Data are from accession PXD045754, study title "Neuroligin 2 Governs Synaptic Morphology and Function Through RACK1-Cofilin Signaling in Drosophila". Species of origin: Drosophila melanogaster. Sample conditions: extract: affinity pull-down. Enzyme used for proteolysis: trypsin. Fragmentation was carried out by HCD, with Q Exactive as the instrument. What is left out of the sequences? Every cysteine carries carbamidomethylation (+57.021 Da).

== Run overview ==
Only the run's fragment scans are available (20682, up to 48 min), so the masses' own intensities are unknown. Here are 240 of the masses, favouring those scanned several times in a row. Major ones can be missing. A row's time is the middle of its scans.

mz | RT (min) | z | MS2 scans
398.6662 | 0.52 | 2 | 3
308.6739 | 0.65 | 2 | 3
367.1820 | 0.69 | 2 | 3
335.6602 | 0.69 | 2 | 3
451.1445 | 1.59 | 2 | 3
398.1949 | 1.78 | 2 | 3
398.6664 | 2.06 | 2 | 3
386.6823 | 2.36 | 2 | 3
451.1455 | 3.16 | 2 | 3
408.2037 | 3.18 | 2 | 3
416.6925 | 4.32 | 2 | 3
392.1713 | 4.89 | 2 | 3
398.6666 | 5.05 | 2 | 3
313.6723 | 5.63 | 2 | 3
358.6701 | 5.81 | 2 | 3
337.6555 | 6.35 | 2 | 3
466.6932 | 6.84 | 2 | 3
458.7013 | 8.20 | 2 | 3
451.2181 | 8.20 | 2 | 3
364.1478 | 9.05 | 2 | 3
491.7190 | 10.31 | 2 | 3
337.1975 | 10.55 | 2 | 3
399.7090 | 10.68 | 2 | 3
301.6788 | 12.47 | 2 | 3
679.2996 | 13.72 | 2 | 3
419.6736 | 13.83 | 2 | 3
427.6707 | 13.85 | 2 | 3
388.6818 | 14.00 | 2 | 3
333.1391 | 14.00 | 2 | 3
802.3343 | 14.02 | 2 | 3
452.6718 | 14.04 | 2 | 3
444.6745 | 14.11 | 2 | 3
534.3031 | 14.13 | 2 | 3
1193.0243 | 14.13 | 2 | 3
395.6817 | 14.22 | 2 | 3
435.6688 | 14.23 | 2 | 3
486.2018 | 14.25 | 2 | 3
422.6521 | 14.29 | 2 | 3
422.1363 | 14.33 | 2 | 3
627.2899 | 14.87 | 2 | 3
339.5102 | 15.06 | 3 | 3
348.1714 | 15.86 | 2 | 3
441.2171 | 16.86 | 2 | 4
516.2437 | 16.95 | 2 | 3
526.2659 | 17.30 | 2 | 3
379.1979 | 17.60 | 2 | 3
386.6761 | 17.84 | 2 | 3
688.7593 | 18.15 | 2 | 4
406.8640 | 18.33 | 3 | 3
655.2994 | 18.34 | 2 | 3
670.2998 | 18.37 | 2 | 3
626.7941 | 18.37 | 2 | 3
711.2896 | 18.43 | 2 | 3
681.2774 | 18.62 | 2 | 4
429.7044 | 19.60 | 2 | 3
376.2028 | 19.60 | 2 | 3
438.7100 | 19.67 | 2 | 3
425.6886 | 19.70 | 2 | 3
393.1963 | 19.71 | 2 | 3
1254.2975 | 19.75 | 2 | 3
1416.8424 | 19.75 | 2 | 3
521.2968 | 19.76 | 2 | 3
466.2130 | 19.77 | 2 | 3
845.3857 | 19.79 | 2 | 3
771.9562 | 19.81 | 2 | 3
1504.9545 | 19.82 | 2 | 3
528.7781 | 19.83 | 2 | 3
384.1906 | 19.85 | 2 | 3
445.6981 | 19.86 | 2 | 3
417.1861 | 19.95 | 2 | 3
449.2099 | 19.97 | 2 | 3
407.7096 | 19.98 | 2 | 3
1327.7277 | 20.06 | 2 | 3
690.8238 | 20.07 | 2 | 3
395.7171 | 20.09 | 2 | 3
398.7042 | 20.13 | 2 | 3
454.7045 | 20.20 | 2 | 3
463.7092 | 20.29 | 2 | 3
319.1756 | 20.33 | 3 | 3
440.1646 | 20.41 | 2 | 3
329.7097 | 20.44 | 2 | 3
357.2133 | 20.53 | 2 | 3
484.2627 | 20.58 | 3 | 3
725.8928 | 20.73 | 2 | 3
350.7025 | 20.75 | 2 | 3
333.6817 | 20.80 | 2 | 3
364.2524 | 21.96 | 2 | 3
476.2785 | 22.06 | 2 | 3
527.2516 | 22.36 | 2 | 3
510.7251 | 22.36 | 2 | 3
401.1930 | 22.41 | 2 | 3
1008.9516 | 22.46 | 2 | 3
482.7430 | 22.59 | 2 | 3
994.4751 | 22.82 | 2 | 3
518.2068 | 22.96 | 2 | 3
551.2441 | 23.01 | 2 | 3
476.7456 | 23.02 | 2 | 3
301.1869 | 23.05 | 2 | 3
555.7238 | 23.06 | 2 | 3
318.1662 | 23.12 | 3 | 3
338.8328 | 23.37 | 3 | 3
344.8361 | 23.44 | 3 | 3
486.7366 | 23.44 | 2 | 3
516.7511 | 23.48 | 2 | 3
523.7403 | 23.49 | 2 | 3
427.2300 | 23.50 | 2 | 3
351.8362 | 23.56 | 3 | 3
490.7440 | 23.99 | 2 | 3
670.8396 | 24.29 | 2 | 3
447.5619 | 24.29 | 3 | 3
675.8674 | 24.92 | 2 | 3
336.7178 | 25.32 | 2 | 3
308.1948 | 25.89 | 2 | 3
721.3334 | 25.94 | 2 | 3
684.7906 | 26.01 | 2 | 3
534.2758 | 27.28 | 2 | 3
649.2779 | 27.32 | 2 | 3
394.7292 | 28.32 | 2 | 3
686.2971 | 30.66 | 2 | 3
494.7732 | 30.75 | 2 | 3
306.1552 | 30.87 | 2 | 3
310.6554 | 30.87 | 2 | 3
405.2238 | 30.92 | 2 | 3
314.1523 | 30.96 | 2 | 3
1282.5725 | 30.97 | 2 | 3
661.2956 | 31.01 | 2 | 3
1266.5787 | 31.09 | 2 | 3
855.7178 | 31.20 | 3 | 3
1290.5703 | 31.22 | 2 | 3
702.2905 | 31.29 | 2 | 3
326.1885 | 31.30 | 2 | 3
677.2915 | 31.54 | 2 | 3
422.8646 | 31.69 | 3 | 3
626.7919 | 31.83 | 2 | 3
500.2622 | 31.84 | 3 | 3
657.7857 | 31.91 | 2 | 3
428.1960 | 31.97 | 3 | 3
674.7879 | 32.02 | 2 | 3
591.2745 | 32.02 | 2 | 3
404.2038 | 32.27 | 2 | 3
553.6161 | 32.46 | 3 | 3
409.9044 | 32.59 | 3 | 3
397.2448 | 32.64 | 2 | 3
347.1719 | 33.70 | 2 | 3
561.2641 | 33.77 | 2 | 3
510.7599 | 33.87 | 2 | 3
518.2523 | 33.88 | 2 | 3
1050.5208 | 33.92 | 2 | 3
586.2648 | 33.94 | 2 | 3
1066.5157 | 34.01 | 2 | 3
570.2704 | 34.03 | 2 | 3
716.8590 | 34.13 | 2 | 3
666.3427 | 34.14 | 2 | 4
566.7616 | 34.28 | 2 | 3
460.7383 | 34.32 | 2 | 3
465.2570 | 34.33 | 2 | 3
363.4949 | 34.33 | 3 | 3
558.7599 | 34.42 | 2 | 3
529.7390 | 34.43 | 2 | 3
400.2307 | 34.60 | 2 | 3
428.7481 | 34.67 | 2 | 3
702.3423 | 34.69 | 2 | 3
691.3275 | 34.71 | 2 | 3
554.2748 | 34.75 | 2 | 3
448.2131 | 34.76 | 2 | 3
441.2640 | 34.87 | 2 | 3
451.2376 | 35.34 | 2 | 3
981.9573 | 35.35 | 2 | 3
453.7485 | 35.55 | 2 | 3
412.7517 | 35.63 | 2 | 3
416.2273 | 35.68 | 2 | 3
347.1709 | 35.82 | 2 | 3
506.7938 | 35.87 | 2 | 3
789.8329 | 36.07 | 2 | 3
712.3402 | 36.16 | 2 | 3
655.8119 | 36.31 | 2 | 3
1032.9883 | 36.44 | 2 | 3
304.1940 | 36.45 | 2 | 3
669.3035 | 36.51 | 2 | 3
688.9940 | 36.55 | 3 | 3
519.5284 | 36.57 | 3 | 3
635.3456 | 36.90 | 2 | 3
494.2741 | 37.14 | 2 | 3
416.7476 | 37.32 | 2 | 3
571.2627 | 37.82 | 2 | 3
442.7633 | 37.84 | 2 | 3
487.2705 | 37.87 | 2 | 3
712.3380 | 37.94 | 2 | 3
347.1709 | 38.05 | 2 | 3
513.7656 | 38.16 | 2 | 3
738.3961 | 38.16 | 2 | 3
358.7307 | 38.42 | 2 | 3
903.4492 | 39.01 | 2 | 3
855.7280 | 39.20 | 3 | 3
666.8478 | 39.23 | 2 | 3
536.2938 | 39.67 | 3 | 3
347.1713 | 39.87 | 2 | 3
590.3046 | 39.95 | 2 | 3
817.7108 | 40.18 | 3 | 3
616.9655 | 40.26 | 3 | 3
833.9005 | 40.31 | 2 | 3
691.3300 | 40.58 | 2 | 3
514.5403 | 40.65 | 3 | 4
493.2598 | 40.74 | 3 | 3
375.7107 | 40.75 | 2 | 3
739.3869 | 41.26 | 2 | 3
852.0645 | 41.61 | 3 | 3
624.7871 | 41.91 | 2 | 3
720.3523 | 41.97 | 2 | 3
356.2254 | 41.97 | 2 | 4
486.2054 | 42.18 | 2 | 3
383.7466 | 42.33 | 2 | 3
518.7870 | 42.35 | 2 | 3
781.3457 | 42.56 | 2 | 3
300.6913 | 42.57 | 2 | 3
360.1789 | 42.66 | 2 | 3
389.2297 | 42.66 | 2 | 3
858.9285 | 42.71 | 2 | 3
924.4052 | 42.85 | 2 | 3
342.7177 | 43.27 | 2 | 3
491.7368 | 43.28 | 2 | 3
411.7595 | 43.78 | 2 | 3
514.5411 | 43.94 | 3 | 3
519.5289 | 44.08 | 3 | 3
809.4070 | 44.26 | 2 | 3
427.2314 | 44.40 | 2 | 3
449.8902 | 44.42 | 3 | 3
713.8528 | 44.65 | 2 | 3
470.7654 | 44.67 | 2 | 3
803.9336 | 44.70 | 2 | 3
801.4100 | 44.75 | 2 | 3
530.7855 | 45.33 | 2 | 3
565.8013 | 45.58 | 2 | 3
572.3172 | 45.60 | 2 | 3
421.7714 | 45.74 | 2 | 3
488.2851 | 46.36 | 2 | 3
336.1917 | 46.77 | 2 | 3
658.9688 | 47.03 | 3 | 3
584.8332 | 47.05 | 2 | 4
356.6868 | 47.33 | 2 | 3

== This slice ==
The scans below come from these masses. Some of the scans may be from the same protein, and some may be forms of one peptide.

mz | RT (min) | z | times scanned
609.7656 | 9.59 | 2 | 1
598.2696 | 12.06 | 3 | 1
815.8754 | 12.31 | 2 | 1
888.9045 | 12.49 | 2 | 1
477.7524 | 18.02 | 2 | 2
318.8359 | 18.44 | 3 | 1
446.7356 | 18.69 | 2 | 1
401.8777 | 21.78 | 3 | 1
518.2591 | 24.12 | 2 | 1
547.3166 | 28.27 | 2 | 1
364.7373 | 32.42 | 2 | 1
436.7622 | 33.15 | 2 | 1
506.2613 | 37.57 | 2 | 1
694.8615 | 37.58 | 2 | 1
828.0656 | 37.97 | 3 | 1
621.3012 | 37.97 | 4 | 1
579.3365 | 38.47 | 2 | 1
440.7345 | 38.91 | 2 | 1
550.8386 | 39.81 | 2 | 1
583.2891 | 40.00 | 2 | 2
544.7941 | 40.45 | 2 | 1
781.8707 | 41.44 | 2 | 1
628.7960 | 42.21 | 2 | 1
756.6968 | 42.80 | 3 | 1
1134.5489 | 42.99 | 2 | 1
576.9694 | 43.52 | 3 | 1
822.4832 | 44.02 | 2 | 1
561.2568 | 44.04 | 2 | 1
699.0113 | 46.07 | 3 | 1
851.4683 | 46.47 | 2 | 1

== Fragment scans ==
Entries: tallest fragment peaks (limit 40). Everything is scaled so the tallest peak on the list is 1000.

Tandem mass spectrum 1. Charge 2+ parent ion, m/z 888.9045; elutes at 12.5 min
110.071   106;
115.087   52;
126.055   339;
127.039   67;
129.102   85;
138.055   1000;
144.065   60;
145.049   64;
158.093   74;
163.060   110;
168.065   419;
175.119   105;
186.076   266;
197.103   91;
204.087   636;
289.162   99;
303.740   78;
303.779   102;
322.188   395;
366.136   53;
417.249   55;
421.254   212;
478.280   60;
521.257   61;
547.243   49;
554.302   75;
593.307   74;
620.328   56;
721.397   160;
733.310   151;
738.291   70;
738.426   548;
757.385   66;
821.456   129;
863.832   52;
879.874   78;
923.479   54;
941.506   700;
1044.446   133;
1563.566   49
Suggested sequence: AIHVGNK plus an N-glycan near 1038 Da; its composition is open
Certainty: 90%
Ions assigned: immonium H at 110.07; y1-H2O at 129.10; HexNAc fragment at 138.06; HexNAc fragment at 144.07; HexNAc-2H2O at 168.07; HexNAc-H2O at 186.08; HexNAc at 204.09; b3 at 322.19; HexHexNAc at 366.14; y4 at 417.25; b4 at 421.25; b5 at 478.28; y5 at 554.30; Y0 at 738.43; Y1 at 941.51

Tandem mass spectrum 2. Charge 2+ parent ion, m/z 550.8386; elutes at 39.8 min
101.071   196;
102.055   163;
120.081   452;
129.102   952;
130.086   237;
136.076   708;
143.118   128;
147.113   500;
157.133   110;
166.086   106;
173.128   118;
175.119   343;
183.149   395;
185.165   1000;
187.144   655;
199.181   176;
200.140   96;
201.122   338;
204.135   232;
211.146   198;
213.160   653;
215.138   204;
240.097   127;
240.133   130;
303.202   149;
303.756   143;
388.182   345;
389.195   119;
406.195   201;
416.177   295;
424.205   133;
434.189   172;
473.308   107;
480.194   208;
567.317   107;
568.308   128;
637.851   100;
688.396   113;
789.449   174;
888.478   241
Suggested sequence: VLVTGGTGLVGK
Certainty: 95%
Ions assigned: y1-H2O at 129.10; y1-NH3 at 130.09; y1 at 147.11; a2 at 185.17; y2 at 204.14; b2 at 213.16; y3 at 303.20; y5 at 473.31; y8 at 688.40; y9 at 789.45

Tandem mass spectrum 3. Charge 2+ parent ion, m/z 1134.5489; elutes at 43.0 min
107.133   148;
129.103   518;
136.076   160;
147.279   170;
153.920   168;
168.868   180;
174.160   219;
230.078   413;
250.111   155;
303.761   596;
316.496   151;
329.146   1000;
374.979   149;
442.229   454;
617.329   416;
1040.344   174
Suggested sequence: NDVIVLCDTYSADGKPTASNK
Certainty: 60%
Ions assigned: y1-H2O at 129.10; immonium Y at 136.08; b2 at 230.08; b3 at 329.15; b4 at 442.23; y6 at 617.33

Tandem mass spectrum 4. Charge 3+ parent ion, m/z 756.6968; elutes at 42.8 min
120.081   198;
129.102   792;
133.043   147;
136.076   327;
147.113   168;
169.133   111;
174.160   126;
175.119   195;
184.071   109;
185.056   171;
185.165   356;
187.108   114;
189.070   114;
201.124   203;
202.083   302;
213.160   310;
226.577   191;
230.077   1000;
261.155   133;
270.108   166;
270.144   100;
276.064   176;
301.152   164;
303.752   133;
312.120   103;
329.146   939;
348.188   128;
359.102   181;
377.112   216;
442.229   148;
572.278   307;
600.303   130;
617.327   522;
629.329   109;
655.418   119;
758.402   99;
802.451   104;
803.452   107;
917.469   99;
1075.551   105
Suggested sequence: NDVIVLCDTYSADGKPTASNK
Certainty: 99%
Ions assigned: y1-H2O at 129.10; immonium C(cam) at 133.04; immonium Y at 136.08; y1 at 147.11; int. VI-CO at 185.17; a2 at 202.08; int. VI at 213.16; b2 at 230.08; y2 at 261.16; int. PTA at 270.14; int. CD at 276.06; a3 at 301.15; b3-NH3 at 312.12; b3 at 329.15; y3 at 348.19; int. CDT-H2O at 359.10; int. CDT at 377.11; b4 at 442.23; y6-NH3 at 600.30; y6 at 617.33; y9 at 917.47

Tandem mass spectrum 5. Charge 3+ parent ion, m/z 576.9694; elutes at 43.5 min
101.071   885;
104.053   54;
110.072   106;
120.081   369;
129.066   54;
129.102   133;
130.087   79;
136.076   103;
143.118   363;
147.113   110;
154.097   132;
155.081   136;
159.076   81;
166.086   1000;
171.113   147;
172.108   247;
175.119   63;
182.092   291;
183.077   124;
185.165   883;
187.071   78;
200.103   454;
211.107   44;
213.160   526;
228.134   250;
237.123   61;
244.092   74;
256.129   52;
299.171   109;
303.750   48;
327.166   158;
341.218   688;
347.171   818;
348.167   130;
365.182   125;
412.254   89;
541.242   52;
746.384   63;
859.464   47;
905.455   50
Suggested sequence: AVADQAGIVGHYVETAK
Certainty: 60%
Ions assigned: immonium Q at 101.07; immonium H at 110.07; y1-H2O at 129.10; y1-NH3 at 130.09; immonium Y at 136.08; a2 at 143.12; y1 at 147.11; b2 at 171.11; y6-NH3++ at 347.17

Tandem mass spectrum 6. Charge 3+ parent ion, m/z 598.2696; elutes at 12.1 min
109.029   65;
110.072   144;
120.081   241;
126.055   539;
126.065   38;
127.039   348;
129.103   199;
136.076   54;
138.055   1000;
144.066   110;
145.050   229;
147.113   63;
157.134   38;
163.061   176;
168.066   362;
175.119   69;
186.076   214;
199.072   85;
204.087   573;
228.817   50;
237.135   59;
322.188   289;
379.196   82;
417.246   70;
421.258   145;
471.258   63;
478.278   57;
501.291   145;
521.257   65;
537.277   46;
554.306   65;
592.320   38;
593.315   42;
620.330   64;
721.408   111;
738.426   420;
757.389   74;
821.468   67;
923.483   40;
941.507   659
Suggested sequence: AIHVGN(+1054.37)K
Certainty: 90%
Ions assigned: immonium H at 110.07; y1-H2O at 129.10; HexNAc fragment at 138.06; HexNAc fragment at 144.07; y1 at 147.11; a2 at 157.13; HexNAc-2H2O at 168.07; HexNAc-H2O at 186.08; HexNAc at 204.09; int. HV at 237.14; b3 at 322.19; y4 at 417.25; b4 at 421.26; Y1++ at 471.26; b5 at 478.28; y5-NH3 at 537.28; y5 at 554.31; b6 at 592.32; Y0 at 738.43; Y1 at 941.51

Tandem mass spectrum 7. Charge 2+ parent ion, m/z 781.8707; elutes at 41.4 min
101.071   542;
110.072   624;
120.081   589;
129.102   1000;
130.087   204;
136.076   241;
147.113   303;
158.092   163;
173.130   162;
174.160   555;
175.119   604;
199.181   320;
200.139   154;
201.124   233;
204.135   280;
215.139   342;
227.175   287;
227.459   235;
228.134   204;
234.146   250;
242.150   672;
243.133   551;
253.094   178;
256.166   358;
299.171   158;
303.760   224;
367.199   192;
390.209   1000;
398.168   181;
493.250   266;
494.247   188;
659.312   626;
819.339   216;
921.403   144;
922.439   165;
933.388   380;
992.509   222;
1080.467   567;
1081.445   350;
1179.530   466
Suggested sequence: AAIQVFNCPGDSGAR
Certainty: 99%
Ions assigned: immonium Q at 101.07; immonium F at 120.08; y1-NH3 at 158.09; y1 at 175.12; b3 at 256.17; b4-NH3 at 367.20; y4 at 390.21; y7 at 659.31; y8 at 819.34; y9 at 933.39; y10 at 1080.47; y11 at 1179.53

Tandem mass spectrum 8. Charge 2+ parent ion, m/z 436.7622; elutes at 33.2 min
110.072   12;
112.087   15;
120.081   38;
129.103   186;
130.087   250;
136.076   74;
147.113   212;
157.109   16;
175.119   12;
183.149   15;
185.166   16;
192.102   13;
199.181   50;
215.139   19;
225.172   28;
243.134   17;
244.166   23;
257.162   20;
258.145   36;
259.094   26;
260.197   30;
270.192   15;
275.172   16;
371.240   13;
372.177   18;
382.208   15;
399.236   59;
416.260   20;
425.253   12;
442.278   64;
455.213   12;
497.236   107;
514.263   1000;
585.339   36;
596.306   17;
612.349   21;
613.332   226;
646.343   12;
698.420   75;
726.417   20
Suggested sequence: RLEDVIK
Certainty: 85%
Ions assigned: immonium R-NH3 at 112.09; y1-H2O at 129.10; y1-NH3 at 130.09; y1 at 147.11; int. LE-CO at 215.14; int. LE at 243.13; y2 at 260.20; b2 at 270.19; a3 at 371.24; b3-NH3 at 382.21; b3 at 399.24; b4-NH3 at 497.24; b4 at 514.26; a5 at 585.34; b5-NH3 at 596.31; b5 at 613.33; a6 at 698.42; b6 at 726.42

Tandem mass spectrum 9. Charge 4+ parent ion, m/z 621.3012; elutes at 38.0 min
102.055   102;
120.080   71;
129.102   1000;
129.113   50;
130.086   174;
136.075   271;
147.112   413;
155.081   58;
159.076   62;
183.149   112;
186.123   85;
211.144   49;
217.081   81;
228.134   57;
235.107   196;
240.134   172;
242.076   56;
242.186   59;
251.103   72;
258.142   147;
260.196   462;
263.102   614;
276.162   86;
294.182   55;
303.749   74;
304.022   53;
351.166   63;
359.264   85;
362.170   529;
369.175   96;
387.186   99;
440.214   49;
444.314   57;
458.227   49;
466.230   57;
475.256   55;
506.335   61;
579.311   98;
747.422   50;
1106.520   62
Suggested sequence: EKEPIATGSDYGKDEDSSEALLK
Certainty: 90%
Ions assigned: a1 at 102.06; y1-H2O at 129.10; y1-NH3 at 130.09; immonium Y at 136.08; y1 at 147.11; b2-H2O at 240.13; y2-H2O at 242.19; b2 at 258.14; y2 at 260.20; b3-H2O at 369.18; b3 at 387.19; y4 at 444.31; b4-H2O at 466.23; b5-H2O at 579.31; y7 at 747.42; y10 at 1106.52

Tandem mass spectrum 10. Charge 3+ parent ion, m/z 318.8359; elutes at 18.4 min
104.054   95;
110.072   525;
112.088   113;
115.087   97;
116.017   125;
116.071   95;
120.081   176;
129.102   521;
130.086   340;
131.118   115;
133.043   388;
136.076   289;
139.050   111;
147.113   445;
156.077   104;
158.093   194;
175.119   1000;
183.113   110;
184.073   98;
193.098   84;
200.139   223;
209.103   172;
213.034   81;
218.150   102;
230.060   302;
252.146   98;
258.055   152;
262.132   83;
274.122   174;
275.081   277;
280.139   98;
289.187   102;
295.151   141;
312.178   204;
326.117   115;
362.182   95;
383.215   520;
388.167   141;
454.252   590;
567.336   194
Suggested sequence: ICNLAAHR
Certainty: 99%
Ions assigned: immonium H at 110.07; immonium R-NH3 at 112.09; immonium C(cam) at 133.04; y1-NH3 at 158.09; y1 at 175.12; int. AH at 209.10; b2 at 274.12; int. CN at 275.08; int. AAH at 280.14; y2-NH3 at 295.15; y2 at 312.18; y3 at 383.22; b3 at 388.17; y4 at 454.25; y5 at 567.34

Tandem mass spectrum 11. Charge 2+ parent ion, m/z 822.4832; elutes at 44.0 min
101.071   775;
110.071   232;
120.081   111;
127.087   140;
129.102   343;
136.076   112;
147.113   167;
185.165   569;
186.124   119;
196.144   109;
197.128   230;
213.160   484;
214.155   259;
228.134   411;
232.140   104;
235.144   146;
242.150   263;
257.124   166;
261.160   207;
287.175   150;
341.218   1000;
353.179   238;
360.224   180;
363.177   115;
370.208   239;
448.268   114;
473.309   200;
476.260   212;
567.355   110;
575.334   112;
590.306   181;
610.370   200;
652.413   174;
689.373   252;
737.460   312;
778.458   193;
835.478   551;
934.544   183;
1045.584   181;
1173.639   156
Suggested sequence: IVQIQQVGPAHLNVK
Certainty: 99%
Ions assigned: immonium Q at 101.07; immonium H at 110.07; y1-H2O at 129.10; y1 at 147.11; a2 at 185.17; b2 at 213.16; int. QI-CO at 214.16; int. VQ at 228.13; int. QI at 242.15; int. QQ at 257.12; b3 at 341.22; y3 at 360.22; int. GPAH at 363.18; int. QIQ at 370.21; y4 at 473.31; y5 at 610.37; y7 at 778.46; y8 at 835.48; y9 at 934.54; y10-NH3 at 1045.58; y11-NH3 at 1173.64

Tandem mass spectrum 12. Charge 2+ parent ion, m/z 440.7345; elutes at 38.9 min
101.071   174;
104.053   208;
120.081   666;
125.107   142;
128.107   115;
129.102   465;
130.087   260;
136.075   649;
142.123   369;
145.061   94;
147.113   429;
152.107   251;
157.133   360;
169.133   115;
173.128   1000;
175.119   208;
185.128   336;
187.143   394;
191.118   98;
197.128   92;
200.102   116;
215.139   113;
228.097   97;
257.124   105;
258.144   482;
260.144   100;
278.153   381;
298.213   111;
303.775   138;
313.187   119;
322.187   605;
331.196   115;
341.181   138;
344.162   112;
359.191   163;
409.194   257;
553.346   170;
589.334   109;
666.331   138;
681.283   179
Suggested sequence: LTSGLMMK
Certainty: 99%
Ions assigned: immonium M at 104.05; y1-H2O at 129.10; y1-NH3 at 130.09; y1 at 147.11; a2 at 187.14; b2-H2O at 197.13; b2 at 215.14; int. SGL at 258.14; y2-H2O at 260.14; y2 at 278.15; a4 at 331.20; b4-H2O at 341.18; b4 at 359.19; y3 at 409.19; y6 at 666.33

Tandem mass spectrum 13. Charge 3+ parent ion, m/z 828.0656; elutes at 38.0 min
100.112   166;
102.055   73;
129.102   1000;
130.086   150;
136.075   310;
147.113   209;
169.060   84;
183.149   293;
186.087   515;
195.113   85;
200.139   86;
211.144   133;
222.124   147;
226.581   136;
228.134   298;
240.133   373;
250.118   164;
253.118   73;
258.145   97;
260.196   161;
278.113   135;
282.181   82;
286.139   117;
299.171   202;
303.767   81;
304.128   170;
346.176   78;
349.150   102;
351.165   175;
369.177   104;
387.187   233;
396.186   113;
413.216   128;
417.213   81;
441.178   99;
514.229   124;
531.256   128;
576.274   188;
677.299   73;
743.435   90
The same neutral mass as scan 9, in a different charge state and at about the same time. Recurring here: scan 9's b2, b3, y1 and y2.
Suggested sequence: EKEPIATGSDYGKDEDSSEALLK
Certainty: 60%
Ions assigned: a1 at 102.06; y1-H2O at 129.10; y1-NH3 at 130.09; immonium Y at 136.08; y1 at 147.11; b2-H2O at 240.13; b2 at 258.15; y2 at 260.20; int. PIA at 282.18; b3-H2O at 369.18; b3 at 387.19

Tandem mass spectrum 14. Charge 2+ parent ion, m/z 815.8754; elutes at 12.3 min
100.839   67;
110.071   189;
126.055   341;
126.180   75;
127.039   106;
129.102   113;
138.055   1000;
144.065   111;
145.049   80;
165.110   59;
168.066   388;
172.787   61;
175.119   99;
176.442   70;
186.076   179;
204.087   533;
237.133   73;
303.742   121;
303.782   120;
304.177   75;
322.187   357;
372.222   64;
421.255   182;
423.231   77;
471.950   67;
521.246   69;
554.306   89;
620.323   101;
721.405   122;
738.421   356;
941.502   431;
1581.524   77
Suggested sequence: AIHVGN(+892.32)K
Certainty: 90%
Ions assigned: immonium H at 110.07; y1-H2O at 129.10; HexNAc fragment at 138.06; HexNAc fragment at 144.07; HexNAc-2H2O at 168.07; HexNAc-H2O at 186.08; HexNAc at 204.09; int. HV at 237.13; b3-H2O at 304.18; b3 at 322.19; b4 at 421.26; y5 at 554.31; Y0 at 738.42; Y1 at 941.50

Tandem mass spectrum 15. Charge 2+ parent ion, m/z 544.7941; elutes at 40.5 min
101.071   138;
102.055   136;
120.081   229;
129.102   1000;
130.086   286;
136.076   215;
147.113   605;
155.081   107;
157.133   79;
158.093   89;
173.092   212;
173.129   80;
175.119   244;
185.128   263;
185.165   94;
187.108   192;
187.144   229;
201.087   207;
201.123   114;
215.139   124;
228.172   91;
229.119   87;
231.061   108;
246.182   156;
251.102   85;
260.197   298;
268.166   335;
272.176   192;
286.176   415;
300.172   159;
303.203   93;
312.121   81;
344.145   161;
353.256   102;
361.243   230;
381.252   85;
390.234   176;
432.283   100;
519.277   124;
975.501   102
Suggested sequence: IN(+0.98)DLIESGVK
Certainty: 99%
Ions assigned: immonium E at 102.06; y1-H2O at 129.10; y1-NH3 at 130.09; y1 at 147.11; a2 at 201.12; y2-H2O at 228.17; b2 at 229.12; y2 at 246.18; y3-NH3 at 286.18; y3 at 303.20; b3 at 344.15; y4 at 390.23; y5 at 519.28; y9 at 975.50

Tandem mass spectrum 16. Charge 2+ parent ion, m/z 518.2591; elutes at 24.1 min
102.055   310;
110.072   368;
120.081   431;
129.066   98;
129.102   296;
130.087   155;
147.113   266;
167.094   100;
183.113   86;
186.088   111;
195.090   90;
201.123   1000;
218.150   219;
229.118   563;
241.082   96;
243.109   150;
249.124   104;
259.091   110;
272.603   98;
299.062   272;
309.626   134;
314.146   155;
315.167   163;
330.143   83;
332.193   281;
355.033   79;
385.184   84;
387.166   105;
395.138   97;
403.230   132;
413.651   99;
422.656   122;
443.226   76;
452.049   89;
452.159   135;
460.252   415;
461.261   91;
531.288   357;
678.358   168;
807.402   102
Suggested sequence: VEEFAGANAK
Certainty: 99%
Ions assigned: immonium E at 102.06; immonium F at 120.08; int. AG at 129.07; y1-H2O at 129.10; y1-NH3 at 130.09; y1 at 147.11; int. AN at 186.09; a2 at 201.12; y2 at 218.15; b2 at 229.12; int. EE-H2O at 241.08; int. GAN at 243.11; int. EE at 259.09; int. AGAN at 314.15; y3-NH3 at 315.17; y3 at 332.19; y4 at 403.23; y5-NH3 at 443.23; y5 at 460.25; y6 at 531.29; y7 at 678.36; y8 at 807.40

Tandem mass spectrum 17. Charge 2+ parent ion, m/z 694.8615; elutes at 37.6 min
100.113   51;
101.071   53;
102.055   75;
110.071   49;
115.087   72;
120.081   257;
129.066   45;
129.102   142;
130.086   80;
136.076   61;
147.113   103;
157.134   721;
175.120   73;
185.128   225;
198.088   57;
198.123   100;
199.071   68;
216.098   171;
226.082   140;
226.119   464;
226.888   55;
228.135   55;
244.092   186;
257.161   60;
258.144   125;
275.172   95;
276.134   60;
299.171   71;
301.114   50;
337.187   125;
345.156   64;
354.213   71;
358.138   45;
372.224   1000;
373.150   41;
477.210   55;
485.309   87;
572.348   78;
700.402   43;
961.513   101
Suggested sequence: AINEGGFQSLPQK
Certainty: 99%
Ions assigned: immonium Q at 101.07; immonium E at 102.06; immonium F at 120.08; y1-H2O at 129.10; y1-NH3 at 130.09; y1 at 147.11; a2 at 157.13; b2 at 185.13; int. QS-H2O at 198.09; int. PQ-CO at 198.12; int. QS at 216.10; int. NE-H2O at 226.08; int. PQ at 226.12; int. IN at 228.14; int. NE at 244.09; y2-H2O at 257.16; y2-NH3 at 258.14; y2 at 275.17; int. FQ at 276.13; b3 at 299.17; int. NEG at 301.11; y3-H2O at 354.21; int. NEGG at 358.14; y3 at 372.22; y4 at 485.31; y6 at 700.40; y9 at 961.51

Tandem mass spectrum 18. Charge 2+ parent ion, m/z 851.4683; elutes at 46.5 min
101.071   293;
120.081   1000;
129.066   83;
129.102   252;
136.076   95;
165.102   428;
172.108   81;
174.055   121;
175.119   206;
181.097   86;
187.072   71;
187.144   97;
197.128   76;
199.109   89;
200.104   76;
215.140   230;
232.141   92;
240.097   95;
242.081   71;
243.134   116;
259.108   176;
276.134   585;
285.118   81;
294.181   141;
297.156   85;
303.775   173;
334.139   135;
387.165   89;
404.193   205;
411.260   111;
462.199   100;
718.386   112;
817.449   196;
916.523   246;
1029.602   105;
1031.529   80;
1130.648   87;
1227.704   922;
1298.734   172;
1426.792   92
Suggested sequence: FQQAPTIVVNSAGITR
Certainty: 99%
Ions assigned: immonium Q at 101.07; immonium F at 120.08; int. AG at 129.07; int. QA-CO at 172.11; y1 at 175.12; int. PT-H2O at 181.10; int. TI-CO at 187.14; int. TI-H2O at 197.13; int. PT at 199.11; int. QA at 200.10; int. TI at 215.14; b2-NH3 at 259.11; b2 at 276.13; int. QAP at 297.16; b3-NH3 at 387.17; b3 at 404.19; int. PTIV at 411.26; y7 at 718.39; y8 at 817.45; y9 at 916.52; y10 at 1029.60; y11 at 1130.65; y12 at 1227.70; y13 at 1298.73; b14 at 1426.79

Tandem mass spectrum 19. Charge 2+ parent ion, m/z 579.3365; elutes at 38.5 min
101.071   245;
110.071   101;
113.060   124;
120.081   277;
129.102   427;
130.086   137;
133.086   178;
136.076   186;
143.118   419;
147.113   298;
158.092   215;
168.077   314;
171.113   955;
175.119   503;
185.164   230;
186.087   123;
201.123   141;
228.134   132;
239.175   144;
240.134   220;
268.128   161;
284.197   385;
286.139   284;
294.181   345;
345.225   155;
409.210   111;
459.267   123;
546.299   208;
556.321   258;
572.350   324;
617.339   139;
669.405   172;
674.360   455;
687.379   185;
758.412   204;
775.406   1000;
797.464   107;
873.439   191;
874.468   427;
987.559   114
Suggested sequence: VALVTGAGSGIGR
Certainty: 98%
Ions assigned: a2 at 143.12; y1-NH3 at 158.09; b2 at 171.11; y1 at 175.12; int. GAG at 186.09; int. VT at 201.12; int. GIG at 228.13; b3 at 284.20; y3 at 345.23; y6 at 546.30; y7 at 617.34; y8 at 674.36; y9 at 775.41; y10 at 874.47; y11 at 987.56

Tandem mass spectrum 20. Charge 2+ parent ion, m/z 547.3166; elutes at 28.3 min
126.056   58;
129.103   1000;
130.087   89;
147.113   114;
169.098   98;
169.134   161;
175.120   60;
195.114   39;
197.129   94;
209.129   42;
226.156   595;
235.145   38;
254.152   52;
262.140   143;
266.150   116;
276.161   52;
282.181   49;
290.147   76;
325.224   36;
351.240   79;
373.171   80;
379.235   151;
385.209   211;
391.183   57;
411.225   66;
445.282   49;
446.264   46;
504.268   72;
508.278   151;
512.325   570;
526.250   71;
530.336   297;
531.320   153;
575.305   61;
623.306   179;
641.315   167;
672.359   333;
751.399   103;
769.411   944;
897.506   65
Suggested sequence: VPKPPAIEDK
Certainty: 99%
Ions assigned: y1-H2O at 129.10; y1-NH3 at 130.09; y1 at 147.11; a2 at 169.13; b2 at 197.13; y2 at 262.14; int. PPA at 266.15; int. PAI at 282.18; b3 at 325.22; y3-H2O at 373.17; int. PPAI at 379.24; y7++ at 385.21; y3 at 391.18; int. PAIE at 411.23; y4 at 504.27; int. PPAIE at 508.28; int. PAIED at 526.25; y5 at 575.31; int. PPAIED at 623.31; y6 at 672.36; y7-H2O at 751.40; y7 at 769.41; y8 at 897.51

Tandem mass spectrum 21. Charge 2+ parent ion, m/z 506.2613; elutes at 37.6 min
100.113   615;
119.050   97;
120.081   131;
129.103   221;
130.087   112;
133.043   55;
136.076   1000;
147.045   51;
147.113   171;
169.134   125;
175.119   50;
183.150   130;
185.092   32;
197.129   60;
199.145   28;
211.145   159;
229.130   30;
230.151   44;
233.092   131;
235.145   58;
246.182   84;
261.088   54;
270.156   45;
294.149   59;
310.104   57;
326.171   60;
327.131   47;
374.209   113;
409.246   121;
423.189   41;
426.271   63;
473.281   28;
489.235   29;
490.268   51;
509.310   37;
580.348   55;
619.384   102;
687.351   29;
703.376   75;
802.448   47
Suggested sequence: YNDPIYVK
Certainty: 98%
Ions assigned: y1-H2O at 129.10; y1-NH3 at 130.09; immonium Y at 136.08; y1 at 147.11; y2 at 246.18; b2-NH3 at 261.09; int. DPI at 326.17; int. NDP at 327.13; int. PIY at 374.21; y3 at 409.25; int. DPIY at 489.24; y5 at 619.38

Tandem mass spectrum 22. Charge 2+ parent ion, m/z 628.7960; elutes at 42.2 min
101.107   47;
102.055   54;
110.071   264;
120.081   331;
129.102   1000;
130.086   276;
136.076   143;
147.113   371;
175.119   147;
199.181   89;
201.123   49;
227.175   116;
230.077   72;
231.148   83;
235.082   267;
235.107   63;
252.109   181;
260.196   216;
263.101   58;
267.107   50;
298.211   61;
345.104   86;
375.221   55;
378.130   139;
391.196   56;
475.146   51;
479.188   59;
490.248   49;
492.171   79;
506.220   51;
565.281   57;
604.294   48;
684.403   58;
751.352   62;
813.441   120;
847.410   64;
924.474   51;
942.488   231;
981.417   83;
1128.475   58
Suggested sequence: KFDDFNDDLK
Certainty: 99%
Ions assigned: a1 at 101.11; immonium F at 120.08; y1-H2O at 129.10; y1-NH3 at 130.09; y1 at 147.11; y2 at 260.20; int. NDD at 345.10; y3 at 375.22; int. FDD at 378.13; b3 at 391.20; y4 at 490.25; int. DDFN at 492.17; b4 at 506.22; y5 at 604.29; y6 at 751.35; y8 at 981.42; y9 at 1128.48

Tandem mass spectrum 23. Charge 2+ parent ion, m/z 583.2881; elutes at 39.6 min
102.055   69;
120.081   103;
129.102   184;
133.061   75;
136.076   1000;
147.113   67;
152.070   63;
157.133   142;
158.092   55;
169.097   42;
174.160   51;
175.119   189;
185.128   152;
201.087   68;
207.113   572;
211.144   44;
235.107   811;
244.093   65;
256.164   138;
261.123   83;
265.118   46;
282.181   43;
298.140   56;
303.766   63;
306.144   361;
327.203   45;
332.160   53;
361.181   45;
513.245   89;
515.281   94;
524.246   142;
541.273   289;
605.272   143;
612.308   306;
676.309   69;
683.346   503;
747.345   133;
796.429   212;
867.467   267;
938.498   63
Suggested sequence: YAALAAPM(+15.99)GER
Certainty: 99%
Ions assigned: immonium E at 102.06; immonium Y at 136.08; int. AL-CO at 157.13; y1-NH3 at 158.09; int. AP at 169.10; y1 at 175.12; int. AL at 185.13; a2 at 207.11; b2 at 235.11; int. AAL at 256.16; b3 at 306.14; int. AALA at 327.20; y3 at 361.18; y5-CH4SO at 541.27; y5 at 605.27; y6-CH4SO at 612.31; y6 at 676.31; y7-CH4SO at 683.35; y7 at 747.35; y8-CH4SO at 796.43; y9-CH4SO at 867.47; y10-CH4SO at 938.50

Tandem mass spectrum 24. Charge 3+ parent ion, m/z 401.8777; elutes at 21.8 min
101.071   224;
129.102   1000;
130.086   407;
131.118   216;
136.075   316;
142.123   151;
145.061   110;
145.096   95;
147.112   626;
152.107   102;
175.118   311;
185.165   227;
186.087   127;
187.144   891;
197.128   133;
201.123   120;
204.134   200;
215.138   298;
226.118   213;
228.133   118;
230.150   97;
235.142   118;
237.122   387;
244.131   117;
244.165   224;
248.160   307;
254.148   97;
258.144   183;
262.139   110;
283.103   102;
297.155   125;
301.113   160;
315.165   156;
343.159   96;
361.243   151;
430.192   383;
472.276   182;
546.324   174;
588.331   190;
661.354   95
Suggested sequence: DKADLDGQLTK
Certainty: 99%
Ions assigned: immonium Q at 101.07; y1-H2O at 129.10; y1-NH3 at 130.09; y1 at 147.11; b2-H2O at 226.12; y2-H2O at 230.15; b2 at 244.13; y2 at 248.16; b3-H2O at 297.16; int. DGQ at 301.11; b3 at 315.17; y3 at 361.24; b4 at 430.19; y4-NH3 at 472.28; y5 at 546.32; y6 at 661.35

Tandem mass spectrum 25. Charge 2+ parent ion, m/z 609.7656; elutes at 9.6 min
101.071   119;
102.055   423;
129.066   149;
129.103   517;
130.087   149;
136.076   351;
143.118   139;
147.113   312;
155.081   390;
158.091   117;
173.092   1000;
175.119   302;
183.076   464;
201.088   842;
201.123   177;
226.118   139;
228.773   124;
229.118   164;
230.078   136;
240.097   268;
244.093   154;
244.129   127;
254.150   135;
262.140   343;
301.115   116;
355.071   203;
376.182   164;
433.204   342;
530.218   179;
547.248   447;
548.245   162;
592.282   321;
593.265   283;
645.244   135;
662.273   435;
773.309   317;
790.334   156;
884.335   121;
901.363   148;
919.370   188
Suggested sequence: EAVEQDNGNDK
Certainty: 99%
Ions assigned: immonium Q at 101.07; a1 at 102.06; y1-H2O at 129.10; y1-NH3 at 130.09; y1 at 147.11; a2 at 173.09; b2-H2O at 183.08; b2 at 201.09; int. VE-CO at 201.12; int. VE at 229.12; int. DN at 230.08; int. QD at 244.09; y2-H2O at 244.13; y2 at 262.14; y3 at 376.18; y4 at 433.20; y5-NH3 at 530.22; y5 at 547.25; y6-NH3 at 645.24; y6 at 662.27; y7-NH3 at 773.31; y7 at 790.33; y8-H2O at 901.36; y8 at 919.37

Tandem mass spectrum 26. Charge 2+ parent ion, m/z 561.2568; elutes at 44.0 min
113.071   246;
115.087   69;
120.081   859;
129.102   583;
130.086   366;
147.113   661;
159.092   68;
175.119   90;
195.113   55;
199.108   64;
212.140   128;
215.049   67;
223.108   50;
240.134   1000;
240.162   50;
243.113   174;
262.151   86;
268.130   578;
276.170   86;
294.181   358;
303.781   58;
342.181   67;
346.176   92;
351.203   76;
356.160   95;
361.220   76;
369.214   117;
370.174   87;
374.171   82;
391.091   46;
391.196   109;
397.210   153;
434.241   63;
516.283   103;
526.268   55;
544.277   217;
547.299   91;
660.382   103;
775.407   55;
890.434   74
Suggested sequence: ACDDLWVSR
Certainty: 90%
Ions assigned: immonium W at 159.09; y1 at 175.12; y2 at 262.15; y3 at 361.22; y4 at 547.30; y5 at 660.38; y6 at 775.41; y7 at 890.43

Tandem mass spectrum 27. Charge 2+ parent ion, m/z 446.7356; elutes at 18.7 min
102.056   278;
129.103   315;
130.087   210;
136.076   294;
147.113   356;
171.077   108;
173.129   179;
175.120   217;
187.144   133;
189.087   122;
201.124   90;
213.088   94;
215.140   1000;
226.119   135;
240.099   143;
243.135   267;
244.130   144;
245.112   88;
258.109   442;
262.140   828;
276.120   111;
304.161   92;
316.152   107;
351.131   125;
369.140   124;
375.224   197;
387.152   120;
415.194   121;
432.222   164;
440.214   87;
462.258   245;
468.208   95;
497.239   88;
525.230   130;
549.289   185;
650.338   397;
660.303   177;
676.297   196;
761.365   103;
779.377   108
Suggested sequence: LETSSIDK
Certainty: 99%
Ions assigned: immonium E at 102.06; y1-H2O at 129.10; y1-NH3 at 130.09; y1 at 147.11; int. TS-H2O at 171.08; int. SI-CO at 173.13; int. TS at 189.09; int. SI at 201.12; a2 at 215.14; b2 at 243.14; y2-H2O at 244.13; y2-NH3 at 245.11; int. TSS-H2O at 258.11; y2 at 262.14; int. TSS at 276.12; int. SID at 316.15; y3 at 375.22; y4 at 462.26; y5 at 549.29; y6 at 650.34; y7-H2O at 761.37; y7 at 779.38

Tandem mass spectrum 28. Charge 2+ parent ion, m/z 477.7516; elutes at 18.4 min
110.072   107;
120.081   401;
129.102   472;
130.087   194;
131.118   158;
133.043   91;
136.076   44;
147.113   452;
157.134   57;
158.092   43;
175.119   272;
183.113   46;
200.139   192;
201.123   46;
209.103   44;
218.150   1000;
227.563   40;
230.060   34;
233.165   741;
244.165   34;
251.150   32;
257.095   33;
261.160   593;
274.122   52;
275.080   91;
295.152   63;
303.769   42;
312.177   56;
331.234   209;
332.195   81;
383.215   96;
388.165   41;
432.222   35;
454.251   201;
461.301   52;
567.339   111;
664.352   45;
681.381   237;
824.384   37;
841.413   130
Same neutral mass as scan 10, in a different charge state and at about the same time. The peaks in common include scan 10's b2, b3, y1, y2, y3, y4 and y5.
Suggested sequence: ICNLAAHR
Certainty: 99%
Ions assigned: immonium H at 110.07; immonium C(cam) at 133.04; y1-NH3 at 158.09; y1 at 175.12; b2 at 274.12; y2-NH3 at 295.15; y2 at 312.18; y3 at 383.22; b3 at 388.17; y4 at 454.25; y5 at 567.34; y6-NH3 at 664.35; y6 at 681.38; y7-NH3 at 824.38; y7 at 841.41

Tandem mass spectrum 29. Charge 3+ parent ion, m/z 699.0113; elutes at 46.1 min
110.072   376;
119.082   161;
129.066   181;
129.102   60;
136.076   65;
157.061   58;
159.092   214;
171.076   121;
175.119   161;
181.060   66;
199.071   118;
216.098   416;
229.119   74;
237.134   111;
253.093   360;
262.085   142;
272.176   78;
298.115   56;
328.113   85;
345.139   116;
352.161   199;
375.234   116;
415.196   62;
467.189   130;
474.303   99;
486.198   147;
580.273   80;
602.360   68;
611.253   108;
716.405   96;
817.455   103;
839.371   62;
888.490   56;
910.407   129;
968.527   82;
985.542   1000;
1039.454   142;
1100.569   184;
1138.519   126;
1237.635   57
Suggested sequence: TNEWIDVHDPATNQVVTR
Certainty: 99%
Ions assigned: immonium H at 110.07; immonium W at 159.09; y1 at 175.12; b2-NH3 at 199.07; b2 at 216.10; int. ID at 229.12; int. VH at 237.13; int. HD at 253.09; b3-NH3 at 328.11; b3 at 345.14; int. DVH at 352.16; y3 at 375.23; int. WID at 415.20; int. DVHD at 467.19; y4 at 474.30; y5 at 602.36; y6 at 716.41; y7 at 817.46; y8 at 888.49; y9 at 985.54; y10 at 1100.57; y11 at 1237.64

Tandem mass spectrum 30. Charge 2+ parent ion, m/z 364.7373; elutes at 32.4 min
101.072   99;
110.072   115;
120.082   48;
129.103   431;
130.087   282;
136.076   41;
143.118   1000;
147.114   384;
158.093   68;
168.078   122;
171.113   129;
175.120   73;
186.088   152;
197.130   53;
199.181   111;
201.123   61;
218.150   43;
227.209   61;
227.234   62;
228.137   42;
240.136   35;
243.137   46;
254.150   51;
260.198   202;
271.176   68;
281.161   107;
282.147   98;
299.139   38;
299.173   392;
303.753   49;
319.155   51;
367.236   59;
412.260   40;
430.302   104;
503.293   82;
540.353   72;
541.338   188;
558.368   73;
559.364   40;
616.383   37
Suggested sequence: AVQGLIK
Certainty: 40%
Other contenders: AVQGLLK (40%)
Ions assigned for the first candidate: immonium Q at 101.07; y1-H2O at 129.10; y1-NH3 at 130.09; a2 at 143.12; y1 at 147.11; int. QG-CO at 158.09; b2 at 171.11; int. QG at 186.09; int. VQ at 228.14; y2 at 260.20; a3 at 271.18; b3-H2O at 281.16; b3-NH3 at 282.15; b3 at 299.17; int. QGLI at 412.26; y4 at 430.30; y5-NH3 at 541.34; y5 at 558.37

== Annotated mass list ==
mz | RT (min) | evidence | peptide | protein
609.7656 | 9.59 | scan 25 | EAVEQDNGNDK | Hsp23
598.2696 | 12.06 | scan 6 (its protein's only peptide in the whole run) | AIHVGN(+1054.37)K | Carboxypeptidase (Q9VDT5) (rests on one peptide)
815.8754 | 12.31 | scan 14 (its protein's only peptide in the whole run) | AIHVGN(+892.32)K | Carboxypeptidase (Q9VDT5) (rests on one peptide)
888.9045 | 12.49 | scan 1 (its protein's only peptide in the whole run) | AIHVGNK plus an N-glycan near 1038 Da; its composition is open | Carboxypeptidase (Q9VDT5) (rests on one peptide)
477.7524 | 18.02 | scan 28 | ICNLAAHR | alpha-Spec
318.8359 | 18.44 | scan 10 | ICNLAAHR | alpha-Spec
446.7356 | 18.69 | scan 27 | LETSSIDK | Gs1
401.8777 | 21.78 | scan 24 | DKADLDGQLTK | Trx2
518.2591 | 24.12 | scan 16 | VEEFAGANAK | Trx2
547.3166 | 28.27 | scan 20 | VPKPPAIEDK | Hsp23
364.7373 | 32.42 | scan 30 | AVQGLIK (only a guess) | alpha-Spec (or a close relative), if the peptide is right
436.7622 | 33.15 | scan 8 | RLEDVIK | Trx2
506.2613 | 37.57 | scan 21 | YNDPIYVK | AP-1-2beta
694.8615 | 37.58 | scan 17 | AINEGGFQSLPQK | Etf-QO
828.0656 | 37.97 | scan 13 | EKEPIATGSDYGKDEDSSEALLK (uncertain) | alpha-Spec, if the peptide is right
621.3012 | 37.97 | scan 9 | EKEPIATGSDYGKDEDSSEALLK | alpha-Spec
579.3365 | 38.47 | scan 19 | VALVTGAGSGIGR | CG3603-PA (B4F631)
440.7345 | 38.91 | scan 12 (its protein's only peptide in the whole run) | LTSGLMMK | RpS5b (rests on one peptide)
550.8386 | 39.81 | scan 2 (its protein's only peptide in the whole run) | VLVTGGTGLVGK | Gmer (rests on one peptide)
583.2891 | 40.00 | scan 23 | YAALAAPM(+15.99)GER | alpha-Spec
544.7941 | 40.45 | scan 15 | IN(+0.98)DLIESGVK | CG17896
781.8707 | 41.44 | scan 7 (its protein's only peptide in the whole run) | AAIQVFNCPGDSGAR | EMC8-9 (rests on one peptide)
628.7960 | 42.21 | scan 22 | KFDDFNDDLK | alpha-Spec
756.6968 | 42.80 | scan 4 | NDVIVLCDTYSADGKPTASNK | Gs1
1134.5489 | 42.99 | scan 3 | NDVIVLCDTYSADGKPTASNK (uncertain) | Gs1, if the peptide is right
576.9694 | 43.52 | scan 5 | AVADQAGIVGHYVETAK (uncertain) | Mic26-27, if the peptide is right
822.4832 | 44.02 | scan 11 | IVQIQQVGPAHLNVK | Hsp23
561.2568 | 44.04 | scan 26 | ACDDLWVSR | Gs1
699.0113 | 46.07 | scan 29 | TNEWIDVHDPATNQVVTR | CG17896
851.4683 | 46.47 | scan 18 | FQQAPTIVVNSAGITR | CG3603-PA (B4F631)

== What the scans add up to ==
- Scans 4, 26 and 27: 3 peptides of Glutamine synthetase 1, mitochondrial (Gs1, P20477). These scans cover residues 130-150, 250-258 and 340-347 of its 399 residues. Scan 3 may belong here too.
- Scans 8, 16 and 24: 3 peptides of Thioredoxin-2 (Trx2, Q9V429). These scans cover residues 7-17 and 87-103 of its 106 residues.
- Scans 9, 10, 22, 23 and 28: 4 peptides of Spectrin alpha chain (alpha-Spec, P13395). These scans cover residues 769-779, 911-933, 1115-1124 and 1697-1704 of its 2415 residues. Scans 13 and 30 may belong here too.
- Scans 11, 20 and 25: 3 peptides of Heat shock protein 23 (Hsp23, P02516). These scans cover residues 143-152, 157-171 and 176-186 of its 186 residues.
- Scans 15 and 29: 2 peptides of Probable methylmalonate-semialdehyde/malonate-semialdehyde dehydrogenase [acylating], mitochondrial (CG17896, Q7KW39). These scans cover residues 39-56 and 353-362 of its 520 residues.
- Scans 18 and 19: 2 peptides of CG3603-PA (CG3603, B4F631). These scans cover residues 10-22 and 81-96 of its 249 residues.